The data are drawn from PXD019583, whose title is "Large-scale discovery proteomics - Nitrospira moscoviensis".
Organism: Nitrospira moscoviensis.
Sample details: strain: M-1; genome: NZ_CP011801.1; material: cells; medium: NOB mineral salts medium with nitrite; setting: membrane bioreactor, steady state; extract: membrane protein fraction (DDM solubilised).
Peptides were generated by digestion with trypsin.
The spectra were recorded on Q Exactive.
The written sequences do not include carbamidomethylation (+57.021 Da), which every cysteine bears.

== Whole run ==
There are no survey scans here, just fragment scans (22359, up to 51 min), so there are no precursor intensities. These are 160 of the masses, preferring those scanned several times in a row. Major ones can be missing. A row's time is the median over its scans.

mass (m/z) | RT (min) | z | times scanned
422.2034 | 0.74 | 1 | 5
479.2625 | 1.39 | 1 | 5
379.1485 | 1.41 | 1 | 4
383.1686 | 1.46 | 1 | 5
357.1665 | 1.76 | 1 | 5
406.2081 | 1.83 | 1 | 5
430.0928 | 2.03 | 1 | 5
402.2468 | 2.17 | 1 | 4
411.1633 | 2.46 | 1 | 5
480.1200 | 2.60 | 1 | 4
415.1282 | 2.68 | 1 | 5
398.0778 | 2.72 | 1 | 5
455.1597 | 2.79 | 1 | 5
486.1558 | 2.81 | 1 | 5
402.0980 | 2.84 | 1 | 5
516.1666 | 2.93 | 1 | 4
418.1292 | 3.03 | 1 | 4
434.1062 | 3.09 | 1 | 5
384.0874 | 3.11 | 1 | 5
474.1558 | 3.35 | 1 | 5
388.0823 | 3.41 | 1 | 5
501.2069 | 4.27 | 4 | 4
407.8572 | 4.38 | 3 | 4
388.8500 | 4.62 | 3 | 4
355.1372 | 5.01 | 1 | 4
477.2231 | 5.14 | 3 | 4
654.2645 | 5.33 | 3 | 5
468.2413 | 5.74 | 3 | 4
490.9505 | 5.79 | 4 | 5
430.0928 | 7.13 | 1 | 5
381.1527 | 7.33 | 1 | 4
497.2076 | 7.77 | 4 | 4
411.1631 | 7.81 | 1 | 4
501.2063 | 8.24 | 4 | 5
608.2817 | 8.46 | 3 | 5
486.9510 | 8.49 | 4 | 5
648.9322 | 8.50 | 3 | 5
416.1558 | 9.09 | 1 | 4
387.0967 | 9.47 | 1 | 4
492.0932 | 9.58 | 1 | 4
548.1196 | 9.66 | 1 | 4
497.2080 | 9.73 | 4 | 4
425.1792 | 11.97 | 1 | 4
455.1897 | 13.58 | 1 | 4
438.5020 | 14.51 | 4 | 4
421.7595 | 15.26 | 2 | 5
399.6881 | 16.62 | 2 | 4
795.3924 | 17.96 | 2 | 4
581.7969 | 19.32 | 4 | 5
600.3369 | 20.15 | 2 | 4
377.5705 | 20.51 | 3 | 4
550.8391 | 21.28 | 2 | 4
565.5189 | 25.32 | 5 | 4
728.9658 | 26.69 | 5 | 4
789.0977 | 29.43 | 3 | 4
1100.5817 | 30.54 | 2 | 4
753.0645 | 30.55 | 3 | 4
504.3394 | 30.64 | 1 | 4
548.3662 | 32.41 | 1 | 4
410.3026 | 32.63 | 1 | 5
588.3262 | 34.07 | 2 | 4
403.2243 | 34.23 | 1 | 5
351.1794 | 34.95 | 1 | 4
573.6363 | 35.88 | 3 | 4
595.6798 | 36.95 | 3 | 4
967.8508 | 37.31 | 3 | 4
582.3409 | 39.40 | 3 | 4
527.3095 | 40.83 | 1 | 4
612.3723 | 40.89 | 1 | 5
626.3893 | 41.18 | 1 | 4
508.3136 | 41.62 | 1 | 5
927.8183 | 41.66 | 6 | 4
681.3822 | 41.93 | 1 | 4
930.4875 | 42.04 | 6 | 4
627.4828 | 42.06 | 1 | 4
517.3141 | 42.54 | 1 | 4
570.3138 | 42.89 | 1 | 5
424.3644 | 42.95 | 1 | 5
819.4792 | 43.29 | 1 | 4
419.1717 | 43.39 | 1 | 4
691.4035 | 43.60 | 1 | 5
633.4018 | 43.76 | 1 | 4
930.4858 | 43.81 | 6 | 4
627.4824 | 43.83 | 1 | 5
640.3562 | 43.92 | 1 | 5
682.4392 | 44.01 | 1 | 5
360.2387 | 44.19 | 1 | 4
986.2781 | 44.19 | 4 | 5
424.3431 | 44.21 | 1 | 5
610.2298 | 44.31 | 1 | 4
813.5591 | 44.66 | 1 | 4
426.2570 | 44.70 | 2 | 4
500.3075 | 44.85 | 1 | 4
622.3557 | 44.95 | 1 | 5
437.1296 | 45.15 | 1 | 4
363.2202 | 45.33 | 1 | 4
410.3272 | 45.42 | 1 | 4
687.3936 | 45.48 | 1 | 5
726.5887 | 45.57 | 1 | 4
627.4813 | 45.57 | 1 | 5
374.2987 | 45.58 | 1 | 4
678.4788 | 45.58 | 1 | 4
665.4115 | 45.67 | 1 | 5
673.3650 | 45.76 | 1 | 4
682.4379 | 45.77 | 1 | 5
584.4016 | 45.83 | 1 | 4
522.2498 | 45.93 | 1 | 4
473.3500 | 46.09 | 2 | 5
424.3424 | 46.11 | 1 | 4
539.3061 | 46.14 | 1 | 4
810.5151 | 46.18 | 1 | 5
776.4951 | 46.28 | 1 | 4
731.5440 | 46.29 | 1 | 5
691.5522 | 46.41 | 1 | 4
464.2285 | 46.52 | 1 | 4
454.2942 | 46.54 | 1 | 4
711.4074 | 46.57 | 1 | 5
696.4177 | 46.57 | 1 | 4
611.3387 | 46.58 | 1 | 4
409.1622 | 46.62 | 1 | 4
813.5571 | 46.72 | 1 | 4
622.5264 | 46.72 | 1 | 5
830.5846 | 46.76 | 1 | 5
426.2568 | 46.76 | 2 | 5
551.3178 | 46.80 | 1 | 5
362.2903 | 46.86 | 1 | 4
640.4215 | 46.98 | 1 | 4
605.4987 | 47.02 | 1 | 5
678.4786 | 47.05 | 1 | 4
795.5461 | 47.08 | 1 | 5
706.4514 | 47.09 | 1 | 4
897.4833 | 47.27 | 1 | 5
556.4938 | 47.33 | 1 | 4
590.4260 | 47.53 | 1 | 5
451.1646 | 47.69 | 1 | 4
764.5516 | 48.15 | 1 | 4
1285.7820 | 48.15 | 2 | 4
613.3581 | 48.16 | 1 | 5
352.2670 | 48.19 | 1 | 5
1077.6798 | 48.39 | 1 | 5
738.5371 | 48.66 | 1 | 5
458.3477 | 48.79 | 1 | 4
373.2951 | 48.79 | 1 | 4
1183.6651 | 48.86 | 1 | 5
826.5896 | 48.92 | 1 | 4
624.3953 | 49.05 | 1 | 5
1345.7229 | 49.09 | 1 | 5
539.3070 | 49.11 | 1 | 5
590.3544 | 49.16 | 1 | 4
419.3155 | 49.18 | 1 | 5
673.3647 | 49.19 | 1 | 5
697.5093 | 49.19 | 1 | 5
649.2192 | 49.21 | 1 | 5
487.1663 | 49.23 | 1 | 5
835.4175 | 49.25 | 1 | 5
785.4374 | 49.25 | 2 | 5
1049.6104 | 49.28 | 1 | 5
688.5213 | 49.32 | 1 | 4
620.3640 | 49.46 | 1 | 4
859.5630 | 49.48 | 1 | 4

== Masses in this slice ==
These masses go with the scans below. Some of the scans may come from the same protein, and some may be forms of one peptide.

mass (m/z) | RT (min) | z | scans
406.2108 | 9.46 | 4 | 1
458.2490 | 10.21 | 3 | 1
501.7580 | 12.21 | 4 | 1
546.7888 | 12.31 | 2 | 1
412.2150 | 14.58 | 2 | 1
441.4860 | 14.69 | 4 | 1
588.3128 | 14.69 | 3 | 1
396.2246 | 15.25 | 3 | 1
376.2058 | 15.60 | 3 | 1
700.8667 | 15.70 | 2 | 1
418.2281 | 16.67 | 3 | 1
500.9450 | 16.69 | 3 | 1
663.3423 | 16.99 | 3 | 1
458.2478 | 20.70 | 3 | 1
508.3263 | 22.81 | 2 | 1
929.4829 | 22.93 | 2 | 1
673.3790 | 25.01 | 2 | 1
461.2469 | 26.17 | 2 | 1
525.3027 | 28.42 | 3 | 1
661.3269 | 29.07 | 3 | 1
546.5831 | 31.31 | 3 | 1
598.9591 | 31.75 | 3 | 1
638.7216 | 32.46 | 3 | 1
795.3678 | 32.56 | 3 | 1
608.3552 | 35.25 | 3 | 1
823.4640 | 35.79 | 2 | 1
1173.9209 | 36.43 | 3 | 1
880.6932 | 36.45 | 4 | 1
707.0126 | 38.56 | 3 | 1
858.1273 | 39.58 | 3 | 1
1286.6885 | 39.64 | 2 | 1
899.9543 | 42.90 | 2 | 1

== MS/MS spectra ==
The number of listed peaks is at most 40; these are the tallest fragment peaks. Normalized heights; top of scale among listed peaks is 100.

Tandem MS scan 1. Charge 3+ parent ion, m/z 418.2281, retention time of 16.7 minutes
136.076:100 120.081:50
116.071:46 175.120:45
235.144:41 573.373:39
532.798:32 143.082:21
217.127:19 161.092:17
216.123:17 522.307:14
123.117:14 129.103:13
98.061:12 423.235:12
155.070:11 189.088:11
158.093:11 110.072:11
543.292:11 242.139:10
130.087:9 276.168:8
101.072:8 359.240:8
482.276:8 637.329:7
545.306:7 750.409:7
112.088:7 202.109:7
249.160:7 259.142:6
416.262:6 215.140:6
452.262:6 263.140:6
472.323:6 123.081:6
Peak identities:
| m/z | ion |
|---|---|
| 120.081 | Imm-F |
| 175.120 | y1 |
| 532.798 | y9++ |
| 161.092 | a2 |
| 522.307 | y4 |
| 423.235 | y3 |
| 189.088 | b2 |
| 158.093 | y1-NH3 |
| 276.168 | y2 |
| 482.276 | y8++ |
| 637.329 | y5 |
| 750.409 | y6 |
| 112.088 | Imm-R-NH3 |
| 259.142 | y2-NH3 |
Match: STTGRLDVFTR, 99%

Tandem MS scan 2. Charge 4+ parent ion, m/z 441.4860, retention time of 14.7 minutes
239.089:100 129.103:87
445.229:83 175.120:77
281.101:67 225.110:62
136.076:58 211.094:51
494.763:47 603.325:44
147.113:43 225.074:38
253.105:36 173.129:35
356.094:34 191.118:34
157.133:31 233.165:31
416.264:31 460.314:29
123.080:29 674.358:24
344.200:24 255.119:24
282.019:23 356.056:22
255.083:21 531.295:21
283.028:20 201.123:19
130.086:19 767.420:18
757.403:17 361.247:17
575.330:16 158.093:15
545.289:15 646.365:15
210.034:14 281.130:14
Peak identities:
| m/z | ion |
|---|---|
| 445.229 | y7++ |
| 175.120 | y1 |
| 494.763 | y8++ |
| 603.325 | b5 |
| 233.165 | a2 |
| 416.264 | y3 |
| 674.358 | b6 |
| 344.200 | y5++ |
| 531.295 | y4 |
| 757.403 | b7-H2O |
| 575.330 | a5 |
| 158.093 | y1-NH3 |
| 545.289 | y9++ |
| 646.365 | a6 |
Match: FIRGEATVSDRDLQR, 99%

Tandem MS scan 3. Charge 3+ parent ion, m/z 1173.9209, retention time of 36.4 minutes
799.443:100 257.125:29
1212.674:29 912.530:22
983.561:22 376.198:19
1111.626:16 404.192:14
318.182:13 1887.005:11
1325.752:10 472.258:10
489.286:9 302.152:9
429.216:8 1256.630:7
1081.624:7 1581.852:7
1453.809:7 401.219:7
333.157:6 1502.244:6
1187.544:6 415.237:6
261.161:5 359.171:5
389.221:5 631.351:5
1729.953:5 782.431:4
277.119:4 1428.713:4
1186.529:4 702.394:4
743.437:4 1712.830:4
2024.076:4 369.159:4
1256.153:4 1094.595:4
Peak identities:
| m/z | ion |
|---|---|
| 799.443 | y7 |
| 257.125 | b3 |
| 1212.674 | y11 |
| 912.530 | y8 |
| 983.561 | y9 |
| 376.198 | a4 |
| 1111.626 | y10 |
| 404.192 | b4 |
| 318.182 | int(GFI) |
| 1887.005 | y18 |
| 1325.752 | y12 |
| 1256.630 | y23++ |
| 1581.852 | y15 |
| 1453.809 | y13 |
| 333.157 | int(QGF) |
| 1502.244 | b28++ |
| 261.161 | int(FI) |
| 631.351 | y5 |
| 782.431 | y7-NH3 |
| 277.119 | int(FE) |
| 1428.713 | y26++ |
| 702.394 | y6 |
| 2024.076 | y19 |
| 1094.595 | y10-NH3 |
Match: AQGFIFENTPEFN(deam)HGTFGAQITQALPANTQLR, 75% or AQGFIFEN(deam)TPEFNHGTFGAQITQALPANTQLR, 10%
The fragments leave the site open.

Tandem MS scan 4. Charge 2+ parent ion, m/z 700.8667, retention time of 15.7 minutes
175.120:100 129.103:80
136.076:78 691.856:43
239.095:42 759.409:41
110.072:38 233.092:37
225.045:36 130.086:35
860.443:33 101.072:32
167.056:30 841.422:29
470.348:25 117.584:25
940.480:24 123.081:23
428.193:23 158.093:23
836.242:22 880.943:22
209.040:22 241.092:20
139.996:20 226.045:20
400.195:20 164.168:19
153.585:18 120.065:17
Peak identities:
| m/z | ion |
|---|---|
| 175.120 | y1 |
| 691.856 | p-H2O++ |
| 759.409 | y7 |
| 860.443 | y8 |
| 101.072 | Imm-Q |
| 841.422 | b7 |
| 940.480 | b8 |
| 428.193 | b3 |
| 158.093 | y1-NH3 |
| 400.195 | a3 |
Match: (fo)-NRELTAQVQSAR, 45% or NRELT(fo)AQVQSAR, 15%
The fragments leave the site open.

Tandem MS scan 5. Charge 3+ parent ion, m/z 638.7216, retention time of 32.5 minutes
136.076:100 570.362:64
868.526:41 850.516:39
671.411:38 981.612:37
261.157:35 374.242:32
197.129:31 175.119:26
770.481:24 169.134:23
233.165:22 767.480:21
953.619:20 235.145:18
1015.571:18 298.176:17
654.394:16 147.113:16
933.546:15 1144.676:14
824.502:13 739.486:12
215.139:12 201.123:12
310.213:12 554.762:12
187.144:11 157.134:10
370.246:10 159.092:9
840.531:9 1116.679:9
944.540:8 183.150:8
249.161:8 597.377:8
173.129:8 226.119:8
Peak identities:
| m/z | ion |
|---|---|
| 136.076 | Imm-Y |
| 570.362 | y5 |
| 868.526 | b8 |
| 850.516 | b8-H2O |
| 671.411 | y6 |
| 981.612 | b9 |
| 261.157 | y2 |
| 374.242 | y3 |
| 197.129 | int(PV) |
| 770.481 | y7 |
| 169.134 | int(PV-CO) |
| 767.480 | b7 |
| 953.619 | a9 |
| 298.176 | int(VTP) |
| 654.394 | b6 |
| 147.113 | y1 |
| 933.546 | y8 |
| 1144.676 | b10 |
| 739.486 | a7 |
| 215.139 | int(LT) |
| 201.123 | int(VT) |
| 310.213 | int(PVL) |
| 187.144 | int(LT-CO) |
| 840.531 | a8 |
| 1116.679 | a10 |
| 597.377 | b5 |
| 173.129 | int(VT-CO) |
Match: VLRVEGLTLYVTPVLNK, 99%

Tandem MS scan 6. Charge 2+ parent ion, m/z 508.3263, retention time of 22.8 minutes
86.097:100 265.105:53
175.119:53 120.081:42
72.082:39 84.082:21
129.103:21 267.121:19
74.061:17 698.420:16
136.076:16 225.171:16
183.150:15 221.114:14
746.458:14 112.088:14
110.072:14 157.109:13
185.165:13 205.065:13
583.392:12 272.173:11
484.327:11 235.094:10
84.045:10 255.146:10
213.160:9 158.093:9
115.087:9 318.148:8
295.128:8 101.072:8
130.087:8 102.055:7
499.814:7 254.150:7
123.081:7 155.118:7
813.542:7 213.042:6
Peak identities:
| m/z | ion |
|---|---|
| 86.097 | Imm-L/I |
| 175.119 | y1 |
| 120.081 | Imm-F |
| 74.061 | Imm-T |
| 746.458 | y6 |
| 112.088 | Imm-R-NH3 |
| 157.109 | y1-H2O |
| 158.093 | y1-NH3 |
| 499.814 | p-NH3++ |
Match: RLPLFTLR, 90%
Another precursor seems to contribute: M(ox)GLDVVIPR, 2+, precursor 508.29. Ions: b2 205.065, y2 272.173, b3 318.148, y4 484.327, y5 583.392, y6 698.420

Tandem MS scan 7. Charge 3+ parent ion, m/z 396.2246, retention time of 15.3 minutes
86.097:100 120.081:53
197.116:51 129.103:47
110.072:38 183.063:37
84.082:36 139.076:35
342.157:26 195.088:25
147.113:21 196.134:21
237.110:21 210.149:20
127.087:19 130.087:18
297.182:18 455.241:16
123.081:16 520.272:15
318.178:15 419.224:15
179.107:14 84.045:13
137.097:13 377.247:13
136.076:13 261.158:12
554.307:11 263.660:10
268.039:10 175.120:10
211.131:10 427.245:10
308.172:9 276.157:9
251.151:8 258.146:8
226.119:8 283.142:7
Peak identities:
| m/z | ion |
|---|---|
| 86.097 | Imm-L/I |
| 120.081 | Imm-F |
| 129.103 | y1-H2O |
| 110.072 | Imm-H |
| 84.082 | Imm-K-NH3 |
| 342.157 | b3 |
| 195.088 | int(GH) |
| 147.113 | y1 |
| 130.087 | y1-NH3 |
| 455.241 | b4 |
| 520.272 | y5 |
| 318.178 | y3 |
| 419.224 | y4 |
| 261.158 | y2 |
| 554.307 | b5 |
| 427.245 | a4 |
| 308.172 | int(GHL) |
| 251.151 | int(HL) |
Match: FGHLVLTTGNK, 99%

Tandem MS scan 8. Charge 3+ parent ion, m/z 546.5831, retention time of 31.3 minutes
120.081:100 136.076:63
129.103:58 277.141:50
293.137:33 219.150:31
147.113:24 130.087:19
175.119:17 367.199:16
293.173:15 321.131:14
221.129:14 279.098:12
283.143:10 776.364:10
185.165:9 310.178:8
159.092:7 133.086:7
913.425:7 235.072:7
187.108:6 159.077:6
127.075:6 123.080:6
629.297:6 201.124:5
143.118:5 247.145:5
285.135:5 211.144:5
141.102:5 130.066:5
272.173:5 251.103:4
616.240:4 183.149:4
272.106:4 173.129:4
Peak identities:
| m/z | ion |
|---|---|
| 120.081 | Imm-F |
| 136.076 | Imm-Y |
| 129.103 | y1-H2O |
| 219.150 | a2 |
| 147.113 | y1 |
| 130.087 | y1-NH3 |
| 367.199 | y3 |
| 279.098 | int(YD) |
| 776.364 | y6 |
| 310.178 | y2 |
| 913.425 | y7 |
| 629.297 | y5 |
| 247.145 | b2 |
| 285.135 | int(HF) |
| 251.103 | int(YD-CO) |
Match: VFYDAEHFFDGYK, 99%

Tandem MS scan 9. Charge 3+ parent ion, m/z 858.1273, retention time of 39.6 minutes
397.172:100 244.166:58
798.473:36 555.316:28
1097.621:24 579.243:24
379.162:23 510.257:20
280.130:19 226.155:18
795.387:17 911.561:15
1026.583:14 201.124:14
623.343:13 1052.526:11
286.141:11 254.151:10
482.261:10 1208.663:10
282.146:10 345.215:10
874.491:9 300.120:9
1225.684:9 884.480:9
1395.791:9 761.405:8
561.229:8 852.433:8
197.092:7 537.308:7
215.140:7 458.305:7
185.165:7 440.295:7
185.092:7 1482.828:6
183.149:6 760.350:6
Peak identities:
| m/z | ion |
|---|---|
| 397.172 | int(PPSD) |
| 244.166 | y2 |
| 798.473 | y7 |
| 555.316 | y5-H2O |
| 1097.621 | y10 |
| 579.243 | b6 |
| 510.257 | int(PPSDL) |
| 280.130 | b3 |
| 226.155 | y2-H2O |
| 911.561 | y8 |
| 1026.583 | y9 |
| 201.124 | int(LS) |
| 623.343 | int(PPSDLL) |
| 286.141 | int(LGD) |
| 1208.663 | y11-NH3 |
| 282.146 | int(PPS) |
| 345.215 | y3 |
| 300.120 | int(PSD) |
| 1225.684 | y11 |
| 884.480 | y17++ |
| 1395.791 | y13 |
| 561.229 | b6-H2O |
| 215.140 | int(LT) |
| 458.305 | y4 |
| 185.092 | int(PS) |
| 1482.828 | y14 |
Match: (pyro)-QAPPSDLLGDLSGLQADLPKDLTPK, 99%

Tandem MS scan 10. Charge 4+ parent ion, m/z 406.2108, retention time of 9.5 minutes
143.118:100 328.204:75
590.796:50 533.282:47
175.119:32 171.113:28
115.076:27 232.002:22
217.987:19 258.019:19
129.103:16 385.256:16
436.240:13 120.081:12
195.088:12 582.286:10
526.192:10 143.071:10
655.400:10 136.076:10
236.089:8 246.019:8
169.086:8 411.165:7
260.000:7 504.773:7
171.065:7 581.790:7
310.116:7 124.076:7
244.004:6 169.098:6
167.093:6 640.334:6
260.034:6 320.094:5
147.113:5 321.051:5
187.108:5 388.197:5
Peak identities: -
Match: no reliable match

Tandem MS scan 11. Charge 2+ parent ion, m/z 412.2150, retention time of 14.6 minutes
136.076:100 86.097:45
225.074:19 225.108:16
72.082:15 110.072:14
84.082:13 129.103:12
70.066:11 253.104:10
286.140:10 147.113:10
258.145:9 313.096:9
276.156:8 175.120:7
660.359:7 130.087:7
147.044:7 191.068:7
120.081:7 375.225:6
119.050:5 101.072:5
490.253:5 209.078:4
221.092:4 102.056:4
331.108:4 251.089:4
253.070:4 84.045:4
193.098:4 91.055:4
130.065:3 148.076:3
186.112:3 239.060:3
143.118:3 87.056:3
Peak identities:
| m/z | ion |
|---|---|
| 136.076 | Imm-Y |
| 86.097 | Imm-L/I |
| 72.082 | Imm-V |
| 84.082 | Imm-K-NH3 |
| 129.103 | y1-H2O |
| 286.140 | int(GID) |
| 147.113 | y1 |
| 258.145 | y2-H2O |
| 276.156 | y2 |
| 660.359 | y6 |
| 130.087 | y1-NH3 |
| 375.225 | y3 |
| 490.253 | y4 |
| 221.092 | b2 |
| 102.056 | Imm-E |
| 84.045 | Imm-E-H2O |
| 193.098 | a2 |
Match: YGIDVEK, 99%

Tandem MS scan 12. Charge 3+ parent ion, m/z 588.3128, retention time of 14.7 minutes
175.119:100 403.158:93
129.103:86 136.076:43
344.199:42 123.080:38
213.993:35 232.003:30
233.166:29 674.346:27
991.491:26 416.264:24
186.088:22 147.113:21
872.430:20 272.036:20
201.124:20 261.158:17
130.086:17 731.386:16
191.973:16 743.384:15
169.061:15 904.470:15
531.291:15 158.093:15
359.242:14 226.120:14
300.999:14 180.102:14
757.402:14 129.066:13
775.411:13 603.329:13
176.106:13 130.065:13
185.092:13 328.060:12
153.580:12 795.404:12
The same neutral mass as scan 2, at another charge and at about the same time. The peaks in common include that scan's b5, y1, y3, y4 and y5++.
Peak identities:
| m/z | ion |
|---|---|
| 175.119 | y1 |
| 344.199 | y5++ |
| 233.166 | a2 |
| 674.346 | b12++ |
| 416.264 | y3 |
| 872.430 | y7-NH3 |
| 261.158 | b2 |
| 743.384 | y13-NH3++ |
| 531.291 | y4 |
| 158.093 | y1-NH3 |
| 757.402 | b7-H2O |
| 775.411 | b7 |
| 603.329 | b5 |
Match: FIRGEATVSDRDLQR, 99%

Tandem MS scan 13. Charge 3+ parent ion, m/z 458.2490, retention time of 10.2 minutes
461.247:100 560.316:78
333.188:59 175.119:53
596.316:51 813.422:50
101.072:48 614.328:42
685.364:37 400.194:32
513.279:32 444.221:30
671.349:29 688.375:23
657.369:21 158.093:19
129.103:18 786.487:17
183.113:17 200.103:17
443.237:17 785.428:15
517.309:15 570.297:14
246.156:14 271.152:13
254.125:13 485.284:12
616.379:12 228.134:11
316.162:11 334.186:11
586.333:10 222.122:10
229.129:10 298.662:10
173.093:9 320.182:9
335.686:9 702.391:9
Peak identities:
| m/z | ion |
|---|---|
| 461.247 | y4 |
| 560.316 | y5 |
| 333.188 | y3 |
| 175.119 | y1 |
| 596.316 | b5-H2O |
| 813.422 | b7 |
| 101.072 | Imm-Q |
| 614.328 | b5 |
| 685.364 | b6 |
| 400.194 | b3 |
| 513.279 | b4 |
| 444.221 | y4-NH3 |
| 671.349 | y6-NH3 |
| 688.375 | y6 |
| 657.369 | a6 |
| 158.093 | y1-NH3 |
| 200.103 | int(AQ) |
| 443.237 | y4-H2O |
| 785.428 | a7 |
| 246.156 | y2 |
| 271.152 | b2 |
| 254.125 | b2-NH3 |
| 485.284 | a4 |
| 228.134 | int(QV) |
| 316.162 | y3-NH3 |
| 586.333 | a5 |
| 222.122 | y4-H2O++ |
| 229.129 | y2-NH3 |
| 298.662 | b5-H2O++ |
| 173.093 | int(TA) |
| 335.686 | y6-H2O++ |
Match: NRELTAQVQSAR, 99%

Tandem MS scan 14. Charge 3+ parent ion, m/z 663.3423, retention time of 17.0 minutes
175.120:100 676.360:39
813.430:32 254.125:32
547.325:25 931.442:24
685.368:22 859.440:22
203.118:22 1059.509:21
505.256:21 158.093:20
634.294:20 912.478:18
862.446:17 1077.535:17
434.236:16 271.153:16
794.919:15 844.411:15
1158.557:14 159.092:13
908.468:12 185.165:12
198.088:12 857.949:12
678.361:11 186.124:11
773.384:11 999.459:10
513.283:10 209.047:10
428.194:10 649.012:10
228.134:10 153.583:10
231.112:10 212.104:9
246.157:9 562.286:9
Relative to scan 13, the neutral mass is about 615.28 Da heavier. Recurring here: that scan's b2, b4, b6, b7, y1 and y2.
Peak identities:
| m/z | ion |
|---|---|
| 175.120 | y1 |
| 813.430 | b7 |
| 254.125 | b2-NH3 |
| 931.442 | y8-NH3 |
| 685.368 | b6 |
| 859.440 | y15++ |
| 1059.509 | y9-NH3 |
| 505.256 | y4 |
| 158.093 | y1-NH3 |
| 634.294 | y5 |
| 271.153 | b2 |
| 794.919 | y14++ |
| 844.411 | y7-NH3 |
| 1158.557 | y10-NH3 |
| 773.384 | y6-NH3 |
| 513.283 | b4 |
| 228.134 | int(QV) |
| 246.157 | y2 |
Match: NRELTAQVQSAREQMAR, 99%

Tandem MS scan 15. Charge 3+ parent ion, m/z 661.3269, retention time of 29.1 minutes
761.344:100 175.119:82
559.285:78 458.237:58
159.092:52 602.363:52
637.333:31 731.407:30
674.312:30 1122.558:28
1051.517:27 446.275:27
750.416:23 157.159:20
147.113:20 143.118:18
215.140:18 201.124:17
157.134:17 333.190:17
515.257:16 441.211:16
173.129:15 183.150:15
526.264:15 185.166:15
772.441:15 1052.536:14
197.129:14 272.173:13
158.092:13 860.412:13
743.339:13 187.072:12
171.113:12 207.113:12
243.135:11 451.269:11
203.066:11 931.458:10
Peak identities:
| m/z | ion |
|---|---|
| 761.344 | y7 |
| 175.119 | y1 |
| 559.285 | y5 |
| 458.237 | y4 |
| 159.092 | Imm-W |
| 637.333 | b6 |
| 674.312 | y6 |
| 1122.558 | b10 |
| 1051.517 | b9 |
| 750.416 | b7 |
| 143.118 | int(AV-CO) |
| 215.140 | int(EL-CO) |
| 201.124 | b2 |
| 441.211 | y4-NH3 |
| 173.129 | a2 |
| 526.264 | b9++ |
| 158.092 | y1-NH3 |
| 860.412 | y8 |
| 743.339 | y7-H2O |
| 187.072 | int(GE) |
| 171.113 | int(AV) |
| 243.135 | int(EL) |
| 451.269 | b4 |
| 203.066 | int(SD) |
| 931.458 | y9 |
Match: LSIHGELWDAVSDTPADR, 99%

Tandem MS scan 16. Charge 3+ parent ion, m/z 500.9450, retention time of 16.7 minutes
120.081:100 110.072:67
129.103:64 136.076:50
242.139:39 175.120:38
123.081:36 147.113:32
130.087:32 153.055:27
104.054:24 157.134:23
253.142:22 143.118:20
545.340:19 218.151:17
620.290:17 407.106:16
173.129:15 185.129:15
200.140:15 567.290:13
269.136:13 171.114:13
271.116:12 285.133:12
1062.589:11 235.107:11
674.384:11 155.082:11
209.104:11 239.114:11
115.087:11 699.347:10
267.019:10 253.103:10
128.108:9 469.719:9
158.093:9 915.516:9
Peak identities:
| m/z | ion |
|---|---|
| 120.081 | Imm-F |
| 110.072 | Imm-H |
| 129.103 | y1-H2O |
| 147.113 | y1 |
| 130.087 | y1-NH3 |
| 545.340 | y4 |
| 173.129 | a2 |
| 1062.589 | y9 |
| 674.384 | y5 |
| 915.516 | y8 |
Match: VTTHFGAIELERK, 90%

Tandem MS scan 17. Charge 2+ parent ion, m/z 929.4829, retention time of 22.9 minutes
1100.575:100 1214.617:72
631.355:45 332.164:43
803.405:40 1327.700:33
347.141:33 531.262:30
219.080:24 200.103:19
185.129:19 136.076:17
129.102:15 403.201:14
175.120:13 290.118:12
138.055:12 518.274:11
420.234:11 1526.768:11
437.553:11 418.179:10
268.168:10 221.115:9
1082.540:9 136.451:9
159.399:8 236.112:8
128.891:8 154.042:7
Peak identities:
| m/z | ion |
|---|---|
| 1100.575 | y11 |
| 1214.617 | y12 |
| 631.355 | y6 |
| 332.164 | b3 |
| 803.405 | y8 |
| 1327.700 | y13 |
| 347.141 | int(M(ox)AQ) |
| 531.262 | b5 |
| 219.080 | int(AM(ox)) |
| 200.103 | int(AQ) |
| 185.129 | b2 |
| 403.201 | b4 |
| 175.120 | y1 |
| 290.118 | int(AM(ox)A) |
| 518.274 | y5 |
| 418.179 | int(AM(ox)AQ) |
| 268.168 | b3-CH4SO |
Match: IAM(ox)AQINPTVGDIAGNTR, 99%

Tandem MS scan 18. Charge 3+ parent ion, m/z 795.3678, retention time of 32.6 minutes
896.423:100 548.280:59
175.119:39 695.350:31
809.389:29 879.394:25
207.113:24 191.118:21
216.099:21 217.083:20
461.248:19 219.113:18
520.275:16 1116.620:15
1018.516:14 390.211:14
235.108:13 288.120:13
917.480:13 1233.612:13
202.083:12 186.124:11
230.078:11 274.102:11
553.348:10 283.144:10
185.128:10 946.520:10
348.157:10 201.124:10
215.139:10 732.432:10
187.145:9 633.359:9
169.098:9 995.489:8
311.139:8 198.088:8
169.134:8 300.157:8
Peak identities:
| m/z | ion |
|---|---|
| 896.423 | b8 |
| 548.280 | y5 |
| 175.119 | y1 |
| 695.350 | y6 |
| 809.389 | y7 |
| 879.394 | b8-NH3 |
| 207.113 | a2 |
| 216.099 | int(NT) |
| 461.248 | y4 |
| 390.211 | y3 |
| 235.108 | b2 |
| 202.083 | int(SN) |
| 230.078 | int(DN) |
| 274.102 | int(SGE) |
| 283.144 | int(FY-CO) |
| 995.489 | y9 |
| 311.139 | int(FY) |
| 198.088 | int(NT-H2O) |
| 300.157 | int(GEL) |
Match: FSGELNTFYTDNVSNFSASQR, 90%
Another precursor seems to contribute: TDAWGLDVVITGSQK, 2+, precursor 795.42. Ions: b2 217.083, b3 288.120, y5 520.275, y6 633.359, y7 732.432, y9 946.520

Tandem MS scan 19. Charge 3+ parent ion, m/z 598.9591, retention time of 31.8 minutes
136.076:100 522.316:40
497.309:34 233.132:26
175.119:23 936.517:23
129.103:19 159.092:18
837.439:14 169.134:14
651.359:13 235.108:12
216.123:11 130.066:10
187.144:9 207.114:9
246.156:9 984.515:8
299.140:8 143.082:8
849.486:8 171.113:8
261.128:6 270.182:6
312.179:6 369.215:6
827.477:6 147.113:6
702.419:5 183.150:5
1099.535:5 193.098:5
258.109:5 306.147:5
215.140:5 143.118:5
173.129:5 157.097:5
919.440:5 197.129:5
Peak identities:
| m/z | ion |
|---|---|
| 136.076 | Imm-Y |
| 522.316 | y4 |
| 175.119 | y1 |
| 129.103 | a2 |
| 159.092 | Imm-W |
| 837.439 | y6 |
| 651.359 | y5 |
| 235.108 | int(YA) |
| 207.114 | int(YA-CO) |
| 984.515 | y7 |
| 143.082 | int(AA) |
| 312.179 | y2 |
| 1099.535 | y8 |
| 258.109 | int(AAD) |
| 306.147 | int(YAA) |
| 157.097 | b2 |
Match: VGYYAAADFWEPLHR, 99%

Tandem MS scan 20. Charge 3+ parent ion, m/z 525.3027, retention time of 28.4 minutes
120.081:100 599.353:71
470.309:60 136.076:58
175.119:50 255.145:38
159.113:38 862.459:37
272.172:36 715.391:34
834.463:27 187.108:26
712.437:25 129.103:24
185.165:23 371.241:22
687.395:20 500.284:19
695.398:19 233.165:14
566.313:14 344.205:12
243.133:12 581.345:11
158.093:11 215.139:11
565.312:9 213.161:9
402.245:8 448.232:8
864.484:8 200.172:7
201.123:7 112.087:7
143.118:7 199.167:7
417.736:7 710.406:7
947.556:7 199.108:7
Peak identities:
| m/z | ion |
|---|---|
| 120.081 | Imm-F |
| 599.353 | y5 |
| 470.309 | y4 |
| 136.076 | Imm-Y |
| 175.119 | y1 |
| 255.145 | y2-NH3 |
| 862.459 | b8 |
| 272.172 | y2 |
| 715.391 | b7 |
| 834.463 | a8 |
| 712.437 | y6 |
| 371.241 | y3 |
| 687.395 | a7 |
| 243.133 | int(LE) |
| 581.345 | y5-H2O |
| 158.093 | y1-NH3 |
| 215.139 | int(LE-CO) |
| 448.232 | b4 |
| 112.087 | Imm-R-NH3 |
Match: AGYRGPLFLEVVPR, 99%

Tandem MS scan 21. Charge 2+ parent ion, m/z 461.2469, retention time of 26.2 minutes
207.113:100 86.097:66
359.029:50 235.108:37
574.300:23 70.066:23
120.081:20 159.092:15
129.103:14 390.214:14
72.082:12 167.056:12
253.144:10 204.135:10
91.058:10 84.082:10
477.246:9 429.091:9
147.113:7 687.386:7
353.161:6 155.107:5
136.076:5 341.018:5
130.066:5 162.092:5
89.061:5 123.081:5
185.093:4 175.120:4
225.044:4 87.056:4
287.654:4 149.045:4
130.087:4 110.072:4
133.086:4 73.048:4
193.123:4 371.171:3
Peak identities:
| m/z | ion |
|---|---|
| 207.113 | a2 |
| 86.097 | Imm-L/I |
| 235.108 | b2 |
| 574.300 | y5 |
| 70.066 | Imm-P |
| 120.081 | Imm-F |
| 159.092 | Imm-W |
| 129.103 | y1-H2O |
| 390.214 | y3 |
| 204.135 | y2 |
| 84.082 | Imm-K-NH3 |
| 477.246 | y4 |
| 147.113 | y1 |
| 687.386 | y6 |
| 353.161 | int(PSW-H2O) |
| 185.093 | int(PS) |
| 287.654 | y5++ |
| 130.087 | y1-NH3 |
| 371.171 | int(PSW) |
Match: SFLPSWGK, 99%

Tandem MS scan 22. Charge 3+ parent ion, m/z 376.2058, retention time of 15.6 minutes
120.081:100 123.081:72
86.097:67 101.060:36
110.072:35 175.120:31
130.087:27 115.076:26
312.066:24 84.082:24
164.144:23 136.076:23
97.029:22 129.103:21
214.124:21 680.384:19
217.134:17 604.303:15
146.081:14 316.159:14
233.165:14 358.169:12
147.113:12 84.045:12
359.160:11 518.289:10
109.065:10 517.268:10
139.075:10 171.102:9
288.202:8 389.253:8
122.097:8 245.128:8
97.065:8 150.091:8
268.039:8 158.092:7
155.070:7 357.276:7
Peak identities:
| m/z | ion |
|---|---|
| 120.081 | Imm-F |
| 86.097 | Imm-L/I |
| 110.072 | Imm-H |
| 175.120 | y1 |
| 680.384 | y6 |
| 288.202 | y2 |
| 158.092 | y1-NH3 |
Match: TTFPPGTHIR, 90%

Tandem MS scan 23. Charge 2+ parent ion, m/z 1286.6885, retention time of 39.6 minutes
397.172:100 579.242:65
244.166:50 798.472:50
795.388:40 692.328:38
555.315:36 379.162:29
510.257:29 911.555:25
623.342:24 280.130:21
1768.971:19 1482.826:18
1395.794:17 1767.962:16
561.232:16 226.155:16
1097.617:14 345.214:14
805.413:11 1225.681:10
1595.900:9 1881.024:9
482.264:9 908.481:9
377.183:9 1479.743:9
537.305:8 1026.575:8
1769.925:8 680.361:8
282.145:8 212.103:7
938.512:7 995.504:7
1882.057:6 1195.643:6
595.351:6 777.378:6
The same neutral mass as scan 9, in a different charge state and at about the same time. The peaks in common include scan 9's y3, y7, y8, y9, y10, y11, y13 and y14.
Peak identities:
| m/z | ion |
|---|---|
| 397.172 | int(PPSD) |
| 579.242 | b6 |
| 244.166 | y2 |
| 798.472 | y7 |
| 692.328 | b7 |
| 555.315 | y5-H2O |
| 510.257 | int(PPSDL) |
| 911.555 | y8 |
| 623.342 | int(PPSDLL) |
| 280.130 | b3 |
| 1768.971 | y17 isotope |
| 1482.826 | y14 |
| 1395.794 | y13 |
| 1767.962 | y17 |
| 561.232 | b6-H2O |
| 226.155 | y2-H2O |
| 1097.617 | y10 |
| 345.214 | y3 |
| 805.413 | b8 |
| 1225.681 | y11 |
| 1595.900 | y15 |
| 1881.024 | y18 |
| 377.183 | b4 |
| 1026.575 | y9 |
| 282.145 | int(PPS) |
| 1195.643 | y23++ |
Match: (pyro)-QAPPSDLLGDLSGLQADLPKDLTPK, 99%

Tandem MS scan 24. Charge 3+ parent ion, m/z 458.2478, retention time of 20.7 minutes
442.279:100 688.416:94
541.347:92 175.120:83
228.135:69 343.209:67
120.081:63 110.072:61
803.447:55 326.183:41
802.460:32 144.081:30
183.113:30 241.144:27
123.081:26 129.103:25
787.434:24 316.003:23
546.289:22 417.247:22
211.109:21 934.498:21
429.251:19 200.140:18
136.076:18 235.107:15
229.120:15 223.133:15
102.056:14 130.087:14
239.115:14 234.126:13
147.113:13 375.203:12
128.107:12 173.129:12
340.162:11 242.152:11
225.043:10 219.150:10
Relative to scan 16, the neutral mass is about 128.09 Da lighter. Moved by the same mass: scan 16's y4 to 417.247 (y3 here), y5 to 546.289 (y4 here), y8 to 787.434 (y7 here), y9 to 934.498 (y8 here).
Peak identities:
| m/z | ion |
|---|---|
| 175.120 | y1 |
| 120.081 | Imm-F |
| 110.072 | Imm-H |
| 183.113 | b2-H2O |
| 787.434 | y7 |
| 546.289 | y4 |
| 417.247 | y3 |
| 934.498 | y8 |
| 102.056 | Imm-E |
| 173.129 | a2 |
| 340.162 | int(TTH) |
| 242.152 | int(GAI) |
Match: VTTHFGAIELER, 90%
Another precursor seems to contribute: INFVVPAR, 2+, precursor 458.28. Ions: b2 228.135, y3 343.209, b3 375.203, y4 442.279, y5 541.347, y6 688.416, y7 802.460

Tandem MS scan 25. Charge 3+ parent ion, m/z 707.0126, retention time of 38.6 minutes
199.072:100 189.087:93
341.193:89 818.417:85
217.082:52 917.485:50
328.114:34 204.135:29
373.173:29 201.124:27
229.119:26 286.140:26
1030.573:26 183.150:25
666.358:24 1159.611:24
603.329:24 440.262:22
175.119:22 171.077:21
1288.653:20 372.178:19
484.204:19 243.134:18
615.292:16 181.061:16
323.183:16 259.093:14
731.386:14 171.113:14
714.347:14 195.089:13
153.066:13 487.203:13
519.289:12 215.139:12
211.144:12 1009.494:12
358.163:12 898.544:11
Peak identities:
| m/z | ion |
|---|---|
| 199.072 | b2-H2O |
| 189.087 | a2 |
| 341.193 | y3 |
| 818.417 | y7 |
| 217.082 | b2 |
| 917.485 | y8 |
| 328.114 | b3-H2O |
| 204.135 | y2 |
| 373.173 | int(SGLD) |
| 201.124 | int(LD-CO) |
| 229.119 | int(LD) |
| 286.140 | int(GLD) |
| 1030.573 | y9 |
| 1159.611 | y10 |
| 603.329 | y5 |
| 440.262 | y4 |
| 1288.653 | y11 |
| 372.178 | int(LEE) |
| 243.134 | int(LE) |
| 323.183 | y3-H2O |
| 259.093 | int(EE) |
| 731.386 | y6 |
| 171.113 | int(GL) |
| 195.089 | int(HG) |
| 487.203 | int(DLEE) |
| 215.139 | int(LE-CO) |
| 358.163 | int(DLE) |
Match: DTESGLDLEELVSQYVHGK, 99%

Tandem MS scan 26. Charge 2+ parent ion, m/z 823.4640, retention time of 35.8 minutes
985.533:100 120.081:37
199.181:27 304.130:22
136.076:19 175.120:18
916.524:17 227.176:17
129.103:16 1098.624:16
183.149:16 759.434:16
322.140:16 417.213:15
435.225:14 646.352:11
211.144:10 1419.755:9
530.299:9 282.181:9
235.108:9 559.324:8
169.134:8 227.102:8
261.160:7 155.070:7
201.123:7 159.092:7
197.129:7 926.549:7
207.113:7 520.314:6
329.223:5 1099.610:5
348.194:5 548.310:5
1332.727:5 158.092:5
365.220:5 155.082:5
Peak identities:
| m/z | ion |
|---|---|
| 985.533 | y9 |
| 120.081 | Imm-F |
| 199.181 | a2 |
| 304.130 | int(SSF-H2O) |
| 175.120 | y1 |
| 227.176 | b2 |
| 1098.624 | y10 |
| 183.149 | int(LP-CO) |
| 759.434 | y7 |
| 322.140 | int(SSF) |
| 435.225 | int(ISSF) |
| 646.352 | y6 |
| 211.144 | int(LP) |
| 1419.755 | y13 |
| 530.299 | b5-H2O |
| 235.108 | int(SF) |
| 559.324 | y5 |
| 227.102 | int(PE) |
| 261.160 | int(FL) |
| 201.123 | int(IS) |
| 207.113 | int(SF-CO) |
| 520.314 | a5 |
| 348.194 | int(SFL) |
| 548.310 | b5 |
| 1332.727 | y12 |
| 158.092 | y1-NH3 |
Match: LISSFLPELSPISSR, 99%

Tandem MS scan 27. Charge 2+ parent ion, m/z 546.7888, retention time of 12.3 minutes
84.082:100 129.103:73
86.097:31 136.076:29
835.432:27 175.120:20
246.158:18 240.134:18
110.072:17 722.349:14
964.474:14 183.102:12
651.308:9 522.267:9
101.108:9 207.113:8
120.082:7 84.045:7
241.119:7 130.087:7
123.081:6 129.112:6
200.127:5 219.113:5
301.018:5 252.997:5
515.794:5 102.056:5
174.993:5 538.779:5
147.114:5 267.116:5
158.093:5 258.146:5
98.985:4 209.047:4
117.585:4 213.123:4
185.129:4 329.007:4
Peak identities:
| m/z | ion |
|---|---|
| 84.082 | Imm-K-NH3 |
| 86.097 | Imm-L/I |
| 835.432 | y7 |
| 175.120 | y1 |
| 246.158 | y2 |
| 240.134 | b2-H2O |
| 722.349 | y6 |
| 964.474 | y8 |
| 651.308 | y5 |
| 522.267 | y4 |
| 101.108 | a1 |
| 120.082 | Imm-F |
| 84.045 | Imm-E-H2O |
| 241.119 | b2-NH3 |
| 129.112 | Imm-R |
| 102.056 | Imm-E |
| 158.093 | y1-NH3 |
| 258.146 | b2 |
| 213.123 | b4-NH3++ |
Match: KELAEFEAR, 99%

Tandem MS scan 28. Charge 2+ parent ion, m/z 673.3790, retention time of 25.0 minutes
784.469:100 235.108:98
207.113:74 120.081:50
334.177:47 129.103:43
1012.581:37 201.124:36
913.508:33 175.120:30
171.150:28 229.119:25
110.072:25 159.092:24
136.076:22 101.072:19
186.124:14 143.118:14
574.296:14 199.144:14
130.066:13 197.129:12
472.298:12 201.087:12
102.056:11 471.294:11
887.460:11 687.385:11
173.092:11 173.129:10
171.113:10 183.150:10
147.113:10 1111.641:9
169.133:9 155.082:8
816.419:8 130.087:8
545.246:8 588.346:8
Peak identities:
| m/z | ion |
|---|---|
| 784.469 | y7 |
| 235.108 | b2 |
| 207.113 | a2 |
| 120.081 | Imm-F |
| 334.177 | b3 |
| 1012.581 | y9 |
| 201.124 | int(VE-CO) |
| 913.508 | y8 |
| 175.120 | y1 |
| 171.150 | int(VV-CO) |
| 229.119 | int(VE) |
| 101.072 | Imm-Q |
| 199.144 | int(VV) |
| 197.129 | int(PV) |
| 102.056 | Imm-E |
| 173.092 | int(AT) |
| 1111.641 | y10 |
| 169.133 | int(PV-CO) |
| 155.082 | int(AT-H2O) |
| 588.346 | y5 |
Match: SFVVEPVIQATR, 99%

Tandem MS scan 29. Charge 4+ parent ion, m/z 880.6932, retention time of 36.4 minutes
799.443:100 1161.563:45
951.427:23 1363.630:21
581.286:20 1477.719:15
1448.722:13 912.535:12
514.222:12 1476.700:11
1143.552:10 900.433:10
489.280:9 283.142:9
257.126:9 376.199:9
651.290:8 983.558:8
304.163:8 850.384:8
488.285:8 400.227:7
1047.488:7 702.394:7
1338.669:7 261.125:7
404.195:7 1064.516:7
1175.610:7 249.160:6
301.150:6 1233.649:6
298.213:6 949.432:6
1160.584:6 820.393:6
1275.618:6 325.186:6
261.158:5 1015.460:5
Peak identities:
| m/z | ion |
|---|---|
| 799.443 | y7 |
| 1363.630 | b12-H2O |
| 912.535 | y8 |
| 283.142 | int(PAN) |
| 257.126 | b3 |
| 376.199 | a4 |
| 983.558 | y9 |
| 400.227 | y7++ |
| 702.394 | y6 |
| 404.195 | b4 |
| 301.150 | int(TQA) |
Match: AQGFIFENTPEFNHGTFGAQITQALPANTQLR isolated at M+1, 35% or AQGFIFEN(deam)TPEFNHGTFGAQITQALPANTQLR, 10% or AQGFIFENTPEFN(deam)HGTFGAQITQALPANTQLR, 10%
The extra dalton could be deamidation or an isotope peak.

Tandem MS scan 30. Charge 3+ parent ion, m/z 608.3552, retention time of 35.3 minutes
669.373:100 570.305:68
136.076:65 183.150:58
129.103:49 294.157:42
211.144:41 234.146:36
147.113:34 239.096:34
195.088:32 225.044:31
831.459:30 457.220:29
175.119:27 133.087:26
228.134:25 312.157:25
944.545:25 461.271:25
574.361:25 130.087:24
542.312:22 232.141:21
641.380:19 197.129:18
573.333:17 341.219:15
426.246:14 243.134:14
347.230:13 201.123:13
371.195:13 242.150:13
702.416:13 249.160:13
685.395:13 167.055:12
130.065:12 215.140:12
Peak identities:
| m/z | ion |
|---|---|
| 669.373 | b6 |
| 570.305 | b5 |
| 136.076 | Imm-Y |
| 183.150 | int(PL-CO) |
| 129.103 | y1-H2O |
| 294.157 | b3 |
| 211.144 | int(PL) |
| 234.146 | y2 |
| 147.113 | y1 |
| 195.088 | b2 |
| 831.459 | y7 |
| 457.220 | b4 |
| 228.134 | int(LN) |
| 944.545 | y8 |
| 461.271 | y4 |
| 574.361 | y5 |
| 130.087 | y1-NH3 |
| 542.312 | a5 |
| 641.380 | a6 |
| 197.129 | int(VP) |
| 341.219 | int(LNL) |
| 243.134 | int(LE) |
| 347.230 | y3 |
| 201.123 | int(LS) |
| 371.195 | int(LEQ) |
| 242.150 | int(QL) |
| 702.416 | y6 |
| 685.395 | y6-NH3 |
| 215.140 | int(LE-CO) |
Match: GHVYLVPLLEQLNLSK, 99%

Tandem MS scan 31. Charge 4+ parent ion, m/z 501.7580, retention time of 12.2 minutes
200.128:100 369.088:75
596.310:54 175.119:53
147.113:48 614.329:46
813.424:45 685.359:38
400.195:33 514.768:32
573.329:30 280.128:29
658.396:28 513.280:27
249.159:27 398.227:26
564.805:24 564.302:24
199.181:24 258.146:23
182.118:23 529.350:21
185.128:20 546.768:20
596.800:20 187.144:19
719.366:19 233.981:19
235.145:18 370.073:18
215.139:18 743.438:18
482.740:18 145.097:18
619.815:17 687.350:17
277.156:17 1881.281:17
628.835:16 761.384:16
Against scan 14, this peptide measures about 16.00 Da heavier. Recurring here: that scan's b4, b6, b7 and y1.
Peak identities:
| m/z | ion |
|---|---|
| 596.310 | y10++ |
| 175.119 | y1 |
| 614.329 | b5 |
| 813.424 | b7 |
| 685.359 | b6 |
| 400.195 | b3 |
| 514.768 | y9-CH4SO++ |
| 513.280 | b4 |
| 564.805 | b10++ isotope |
| 564.302 | b10++ |
| 546.768 | y9++ |
| 482.740 | y8++ |
Match: NRELTAQVQSAREQM(ox)AR, 99%

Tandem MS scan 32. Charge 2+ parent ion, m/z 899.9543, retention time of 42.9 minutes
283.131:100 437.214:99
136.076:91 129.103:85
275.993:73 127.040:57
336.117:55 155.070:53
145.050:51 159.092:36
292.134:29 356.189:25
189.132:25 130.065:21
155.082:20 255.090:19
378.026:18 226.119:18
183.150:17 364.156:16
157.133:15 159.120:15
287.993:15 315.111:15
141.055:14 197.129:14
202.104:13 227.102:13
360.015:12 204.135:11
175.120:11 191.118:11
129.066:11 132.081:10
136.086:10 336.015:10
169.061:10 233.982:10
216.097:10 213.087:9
Peak identities: -
Match: not identified

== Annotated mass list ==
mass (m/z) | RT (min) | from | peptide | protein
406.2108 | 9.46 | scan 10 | unknown | -
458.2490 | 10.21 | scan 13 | NRELTAQVQSAR | LysM domain-containing protein (A0A0K2GCW8)
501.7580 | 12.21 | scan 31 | NRELTAQVQSAREQM(ox)AR | LysM domain-containing protein (A0A0K2GCW8)
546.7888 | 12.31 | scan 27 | KELAEFEAR | LysM domain-containing protein (A0A0K2GCW8)
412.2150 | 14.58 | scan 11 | YGIDVEK | LysM domain-containing protein (A0A0K2GCW8)
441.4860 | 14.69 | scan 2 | FIRGEATVSDRDLQR | Putative 2-deoxycytidine 5-triphosphate deaminase (A0A0K2GHY9)
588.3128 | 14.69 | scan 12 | FIRGEATVSDRDLQR | Putative 2-deoxycytidine 5-triphosphate deaminase (A0A0K2GHY9)
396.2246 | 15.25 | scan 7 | FGHLVLTTGNK | nadE
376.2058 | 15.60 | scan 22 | TTFPPGTHIR | cysD
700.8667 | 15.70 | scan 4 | (fo)-NRELTAQVQSAR (only a guess) | LysM domain-containing protein (A0A0K2GCW8), if the peptide is right
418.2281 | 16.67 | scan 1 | STTGRLDVFTR | Putative 2-deoxycytidine 5-triphosphate deaminase (A0A0K2GHY9)
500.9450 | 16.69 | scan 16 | VTTHFGAIELERK | Uncharacterized protein (A0A0K2G6C3)
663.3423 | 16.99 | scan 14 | NRELTAQVQSAREQMAR | LysM domain-containing protein (A0A0K2GCW8)
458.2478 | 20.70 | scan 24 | VTTHFGAIELER | Uncharacterized protein (A0A0K2G6C3)
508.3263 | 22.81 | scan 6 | RLPLFTLR | nadE
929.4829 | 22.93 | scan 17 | IAM(ox)AQINPTVGDIAGNTR | nadE
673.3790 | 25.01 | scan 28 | SFVVEPVIQATR | Uncharacterized protein (A0A0K2G6C3)
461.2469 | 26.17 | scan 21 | SFLPSWGK | Uncharacterized protein (A0A0K2G6C3)
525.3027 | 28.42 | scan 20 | AGYRGPLFLEVVPR | Putative 2-deoxycytidine 5-triphosphate deaminase (A0A0K2GHY9)
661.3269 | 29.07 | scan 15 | LSIHGELWDAVSDTPADR | Membrane-bound serine protease (A0A0K2G882)
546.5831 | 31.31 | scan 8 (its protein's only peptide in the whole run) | VFYDAEHFFDGYK | Citramalate synthase (A0A0K2GIQ1) (rests on one peptide)
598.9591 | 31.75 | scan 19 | VGYYAAADFWEPLHR | Putative 2-deoxycytidine 5-triphosphate deaminase (A0A0K2GHY9)
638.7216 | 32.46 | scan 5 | VLRVEGLTLYVTPVLNK | Membrane-bound serine protease (A0A0K2G882)
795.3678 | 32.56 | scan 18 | FSGELNTFYTDNVSNFSASQR | Uncharacterized protein (A0A0K2G6C3)
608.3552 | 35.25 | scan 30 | GHVYLVPLLEQLNLSK | Putative 2-deoxycytidine 5-triphosphate deaminase (A0A0K2GHY9)
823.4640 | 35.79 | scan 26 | LISSFLPELSPISSR | Putative 2-deoxycytidine 5-triphosphate deaminase (A0A0K2GHY9)
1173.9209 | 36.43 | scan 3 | AQGFIFENTPEFN(deam)HGTFGAQITQALPANTQLR (site uncertain) | Uncharacterized protein (A0A0K2G6C3)
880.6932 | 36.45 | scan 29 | AQGFIFENTPEFNHGTFGAQITQALPANTQLR isolated at M+1 (only a guess) | Uncharacterized protein (A0A0K2G6C3), if the peptide is right
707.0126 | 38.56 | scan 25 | DTESGLDLEELVSQYVHGK | yrbD
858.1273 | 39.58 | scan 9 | (pyro)-QAPPSDLLGDLSGLQADLPKDLTPK | LysM domain-containing protein (A0A0K2GCW8)
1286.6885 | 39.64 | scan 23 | (pyro)-QAPPSDLLGDLSGLQADLPKDLTPK | LysM domain-containing protein (A0A0K2GCW8)
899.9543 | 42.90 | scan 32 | unknown | -

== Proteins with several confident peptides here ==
- Scans 1, 2, 12, 19, 20, 26 and 30: 6 peptides of Putative 2-deoxycytidine 5-triphosphate deaminase (NITMOv2_4080, A0A0K2GHY9). These scans cover residues 51-65, 92-107, 117-127, 141-154, 171-185 and 247-261 of its 384 residues.
- Scans 3, 16, 18, 21, 24 and 28: 6 peptides of Uncharacterized protein (NITMOv2_0074, A0A0K2G6C3). These scans cover residues 37-57, 77-96, 103-134 and 163-175 of its 340 residues. Scan 29 may belong here too.
- Scans 5 and 15: 2 peptides of Membrane-bound serine protease (NITMOv2_0376, A0A0K2G882). These scans cover residues 404-421 and 427-443 of its 446 residues.
- Scans 6, 7 and 17: 3 peptides of Glutamine-dependent NAD(+) synthetase (nadE, A0A0K2G9R3). These scans cover residues 6-23, 147-154 and 438-448 of its 590 residues.
- Scans 9, 11, 13, 14, 23, 27 and 31: 5 peptides of LysM domain-containing protein (NITMOv2_2298, A0A0K2GCW8). These scans cover residues 72-97, 131-155 and 189-195 of its 218 residues. Scan 4 may belong here too.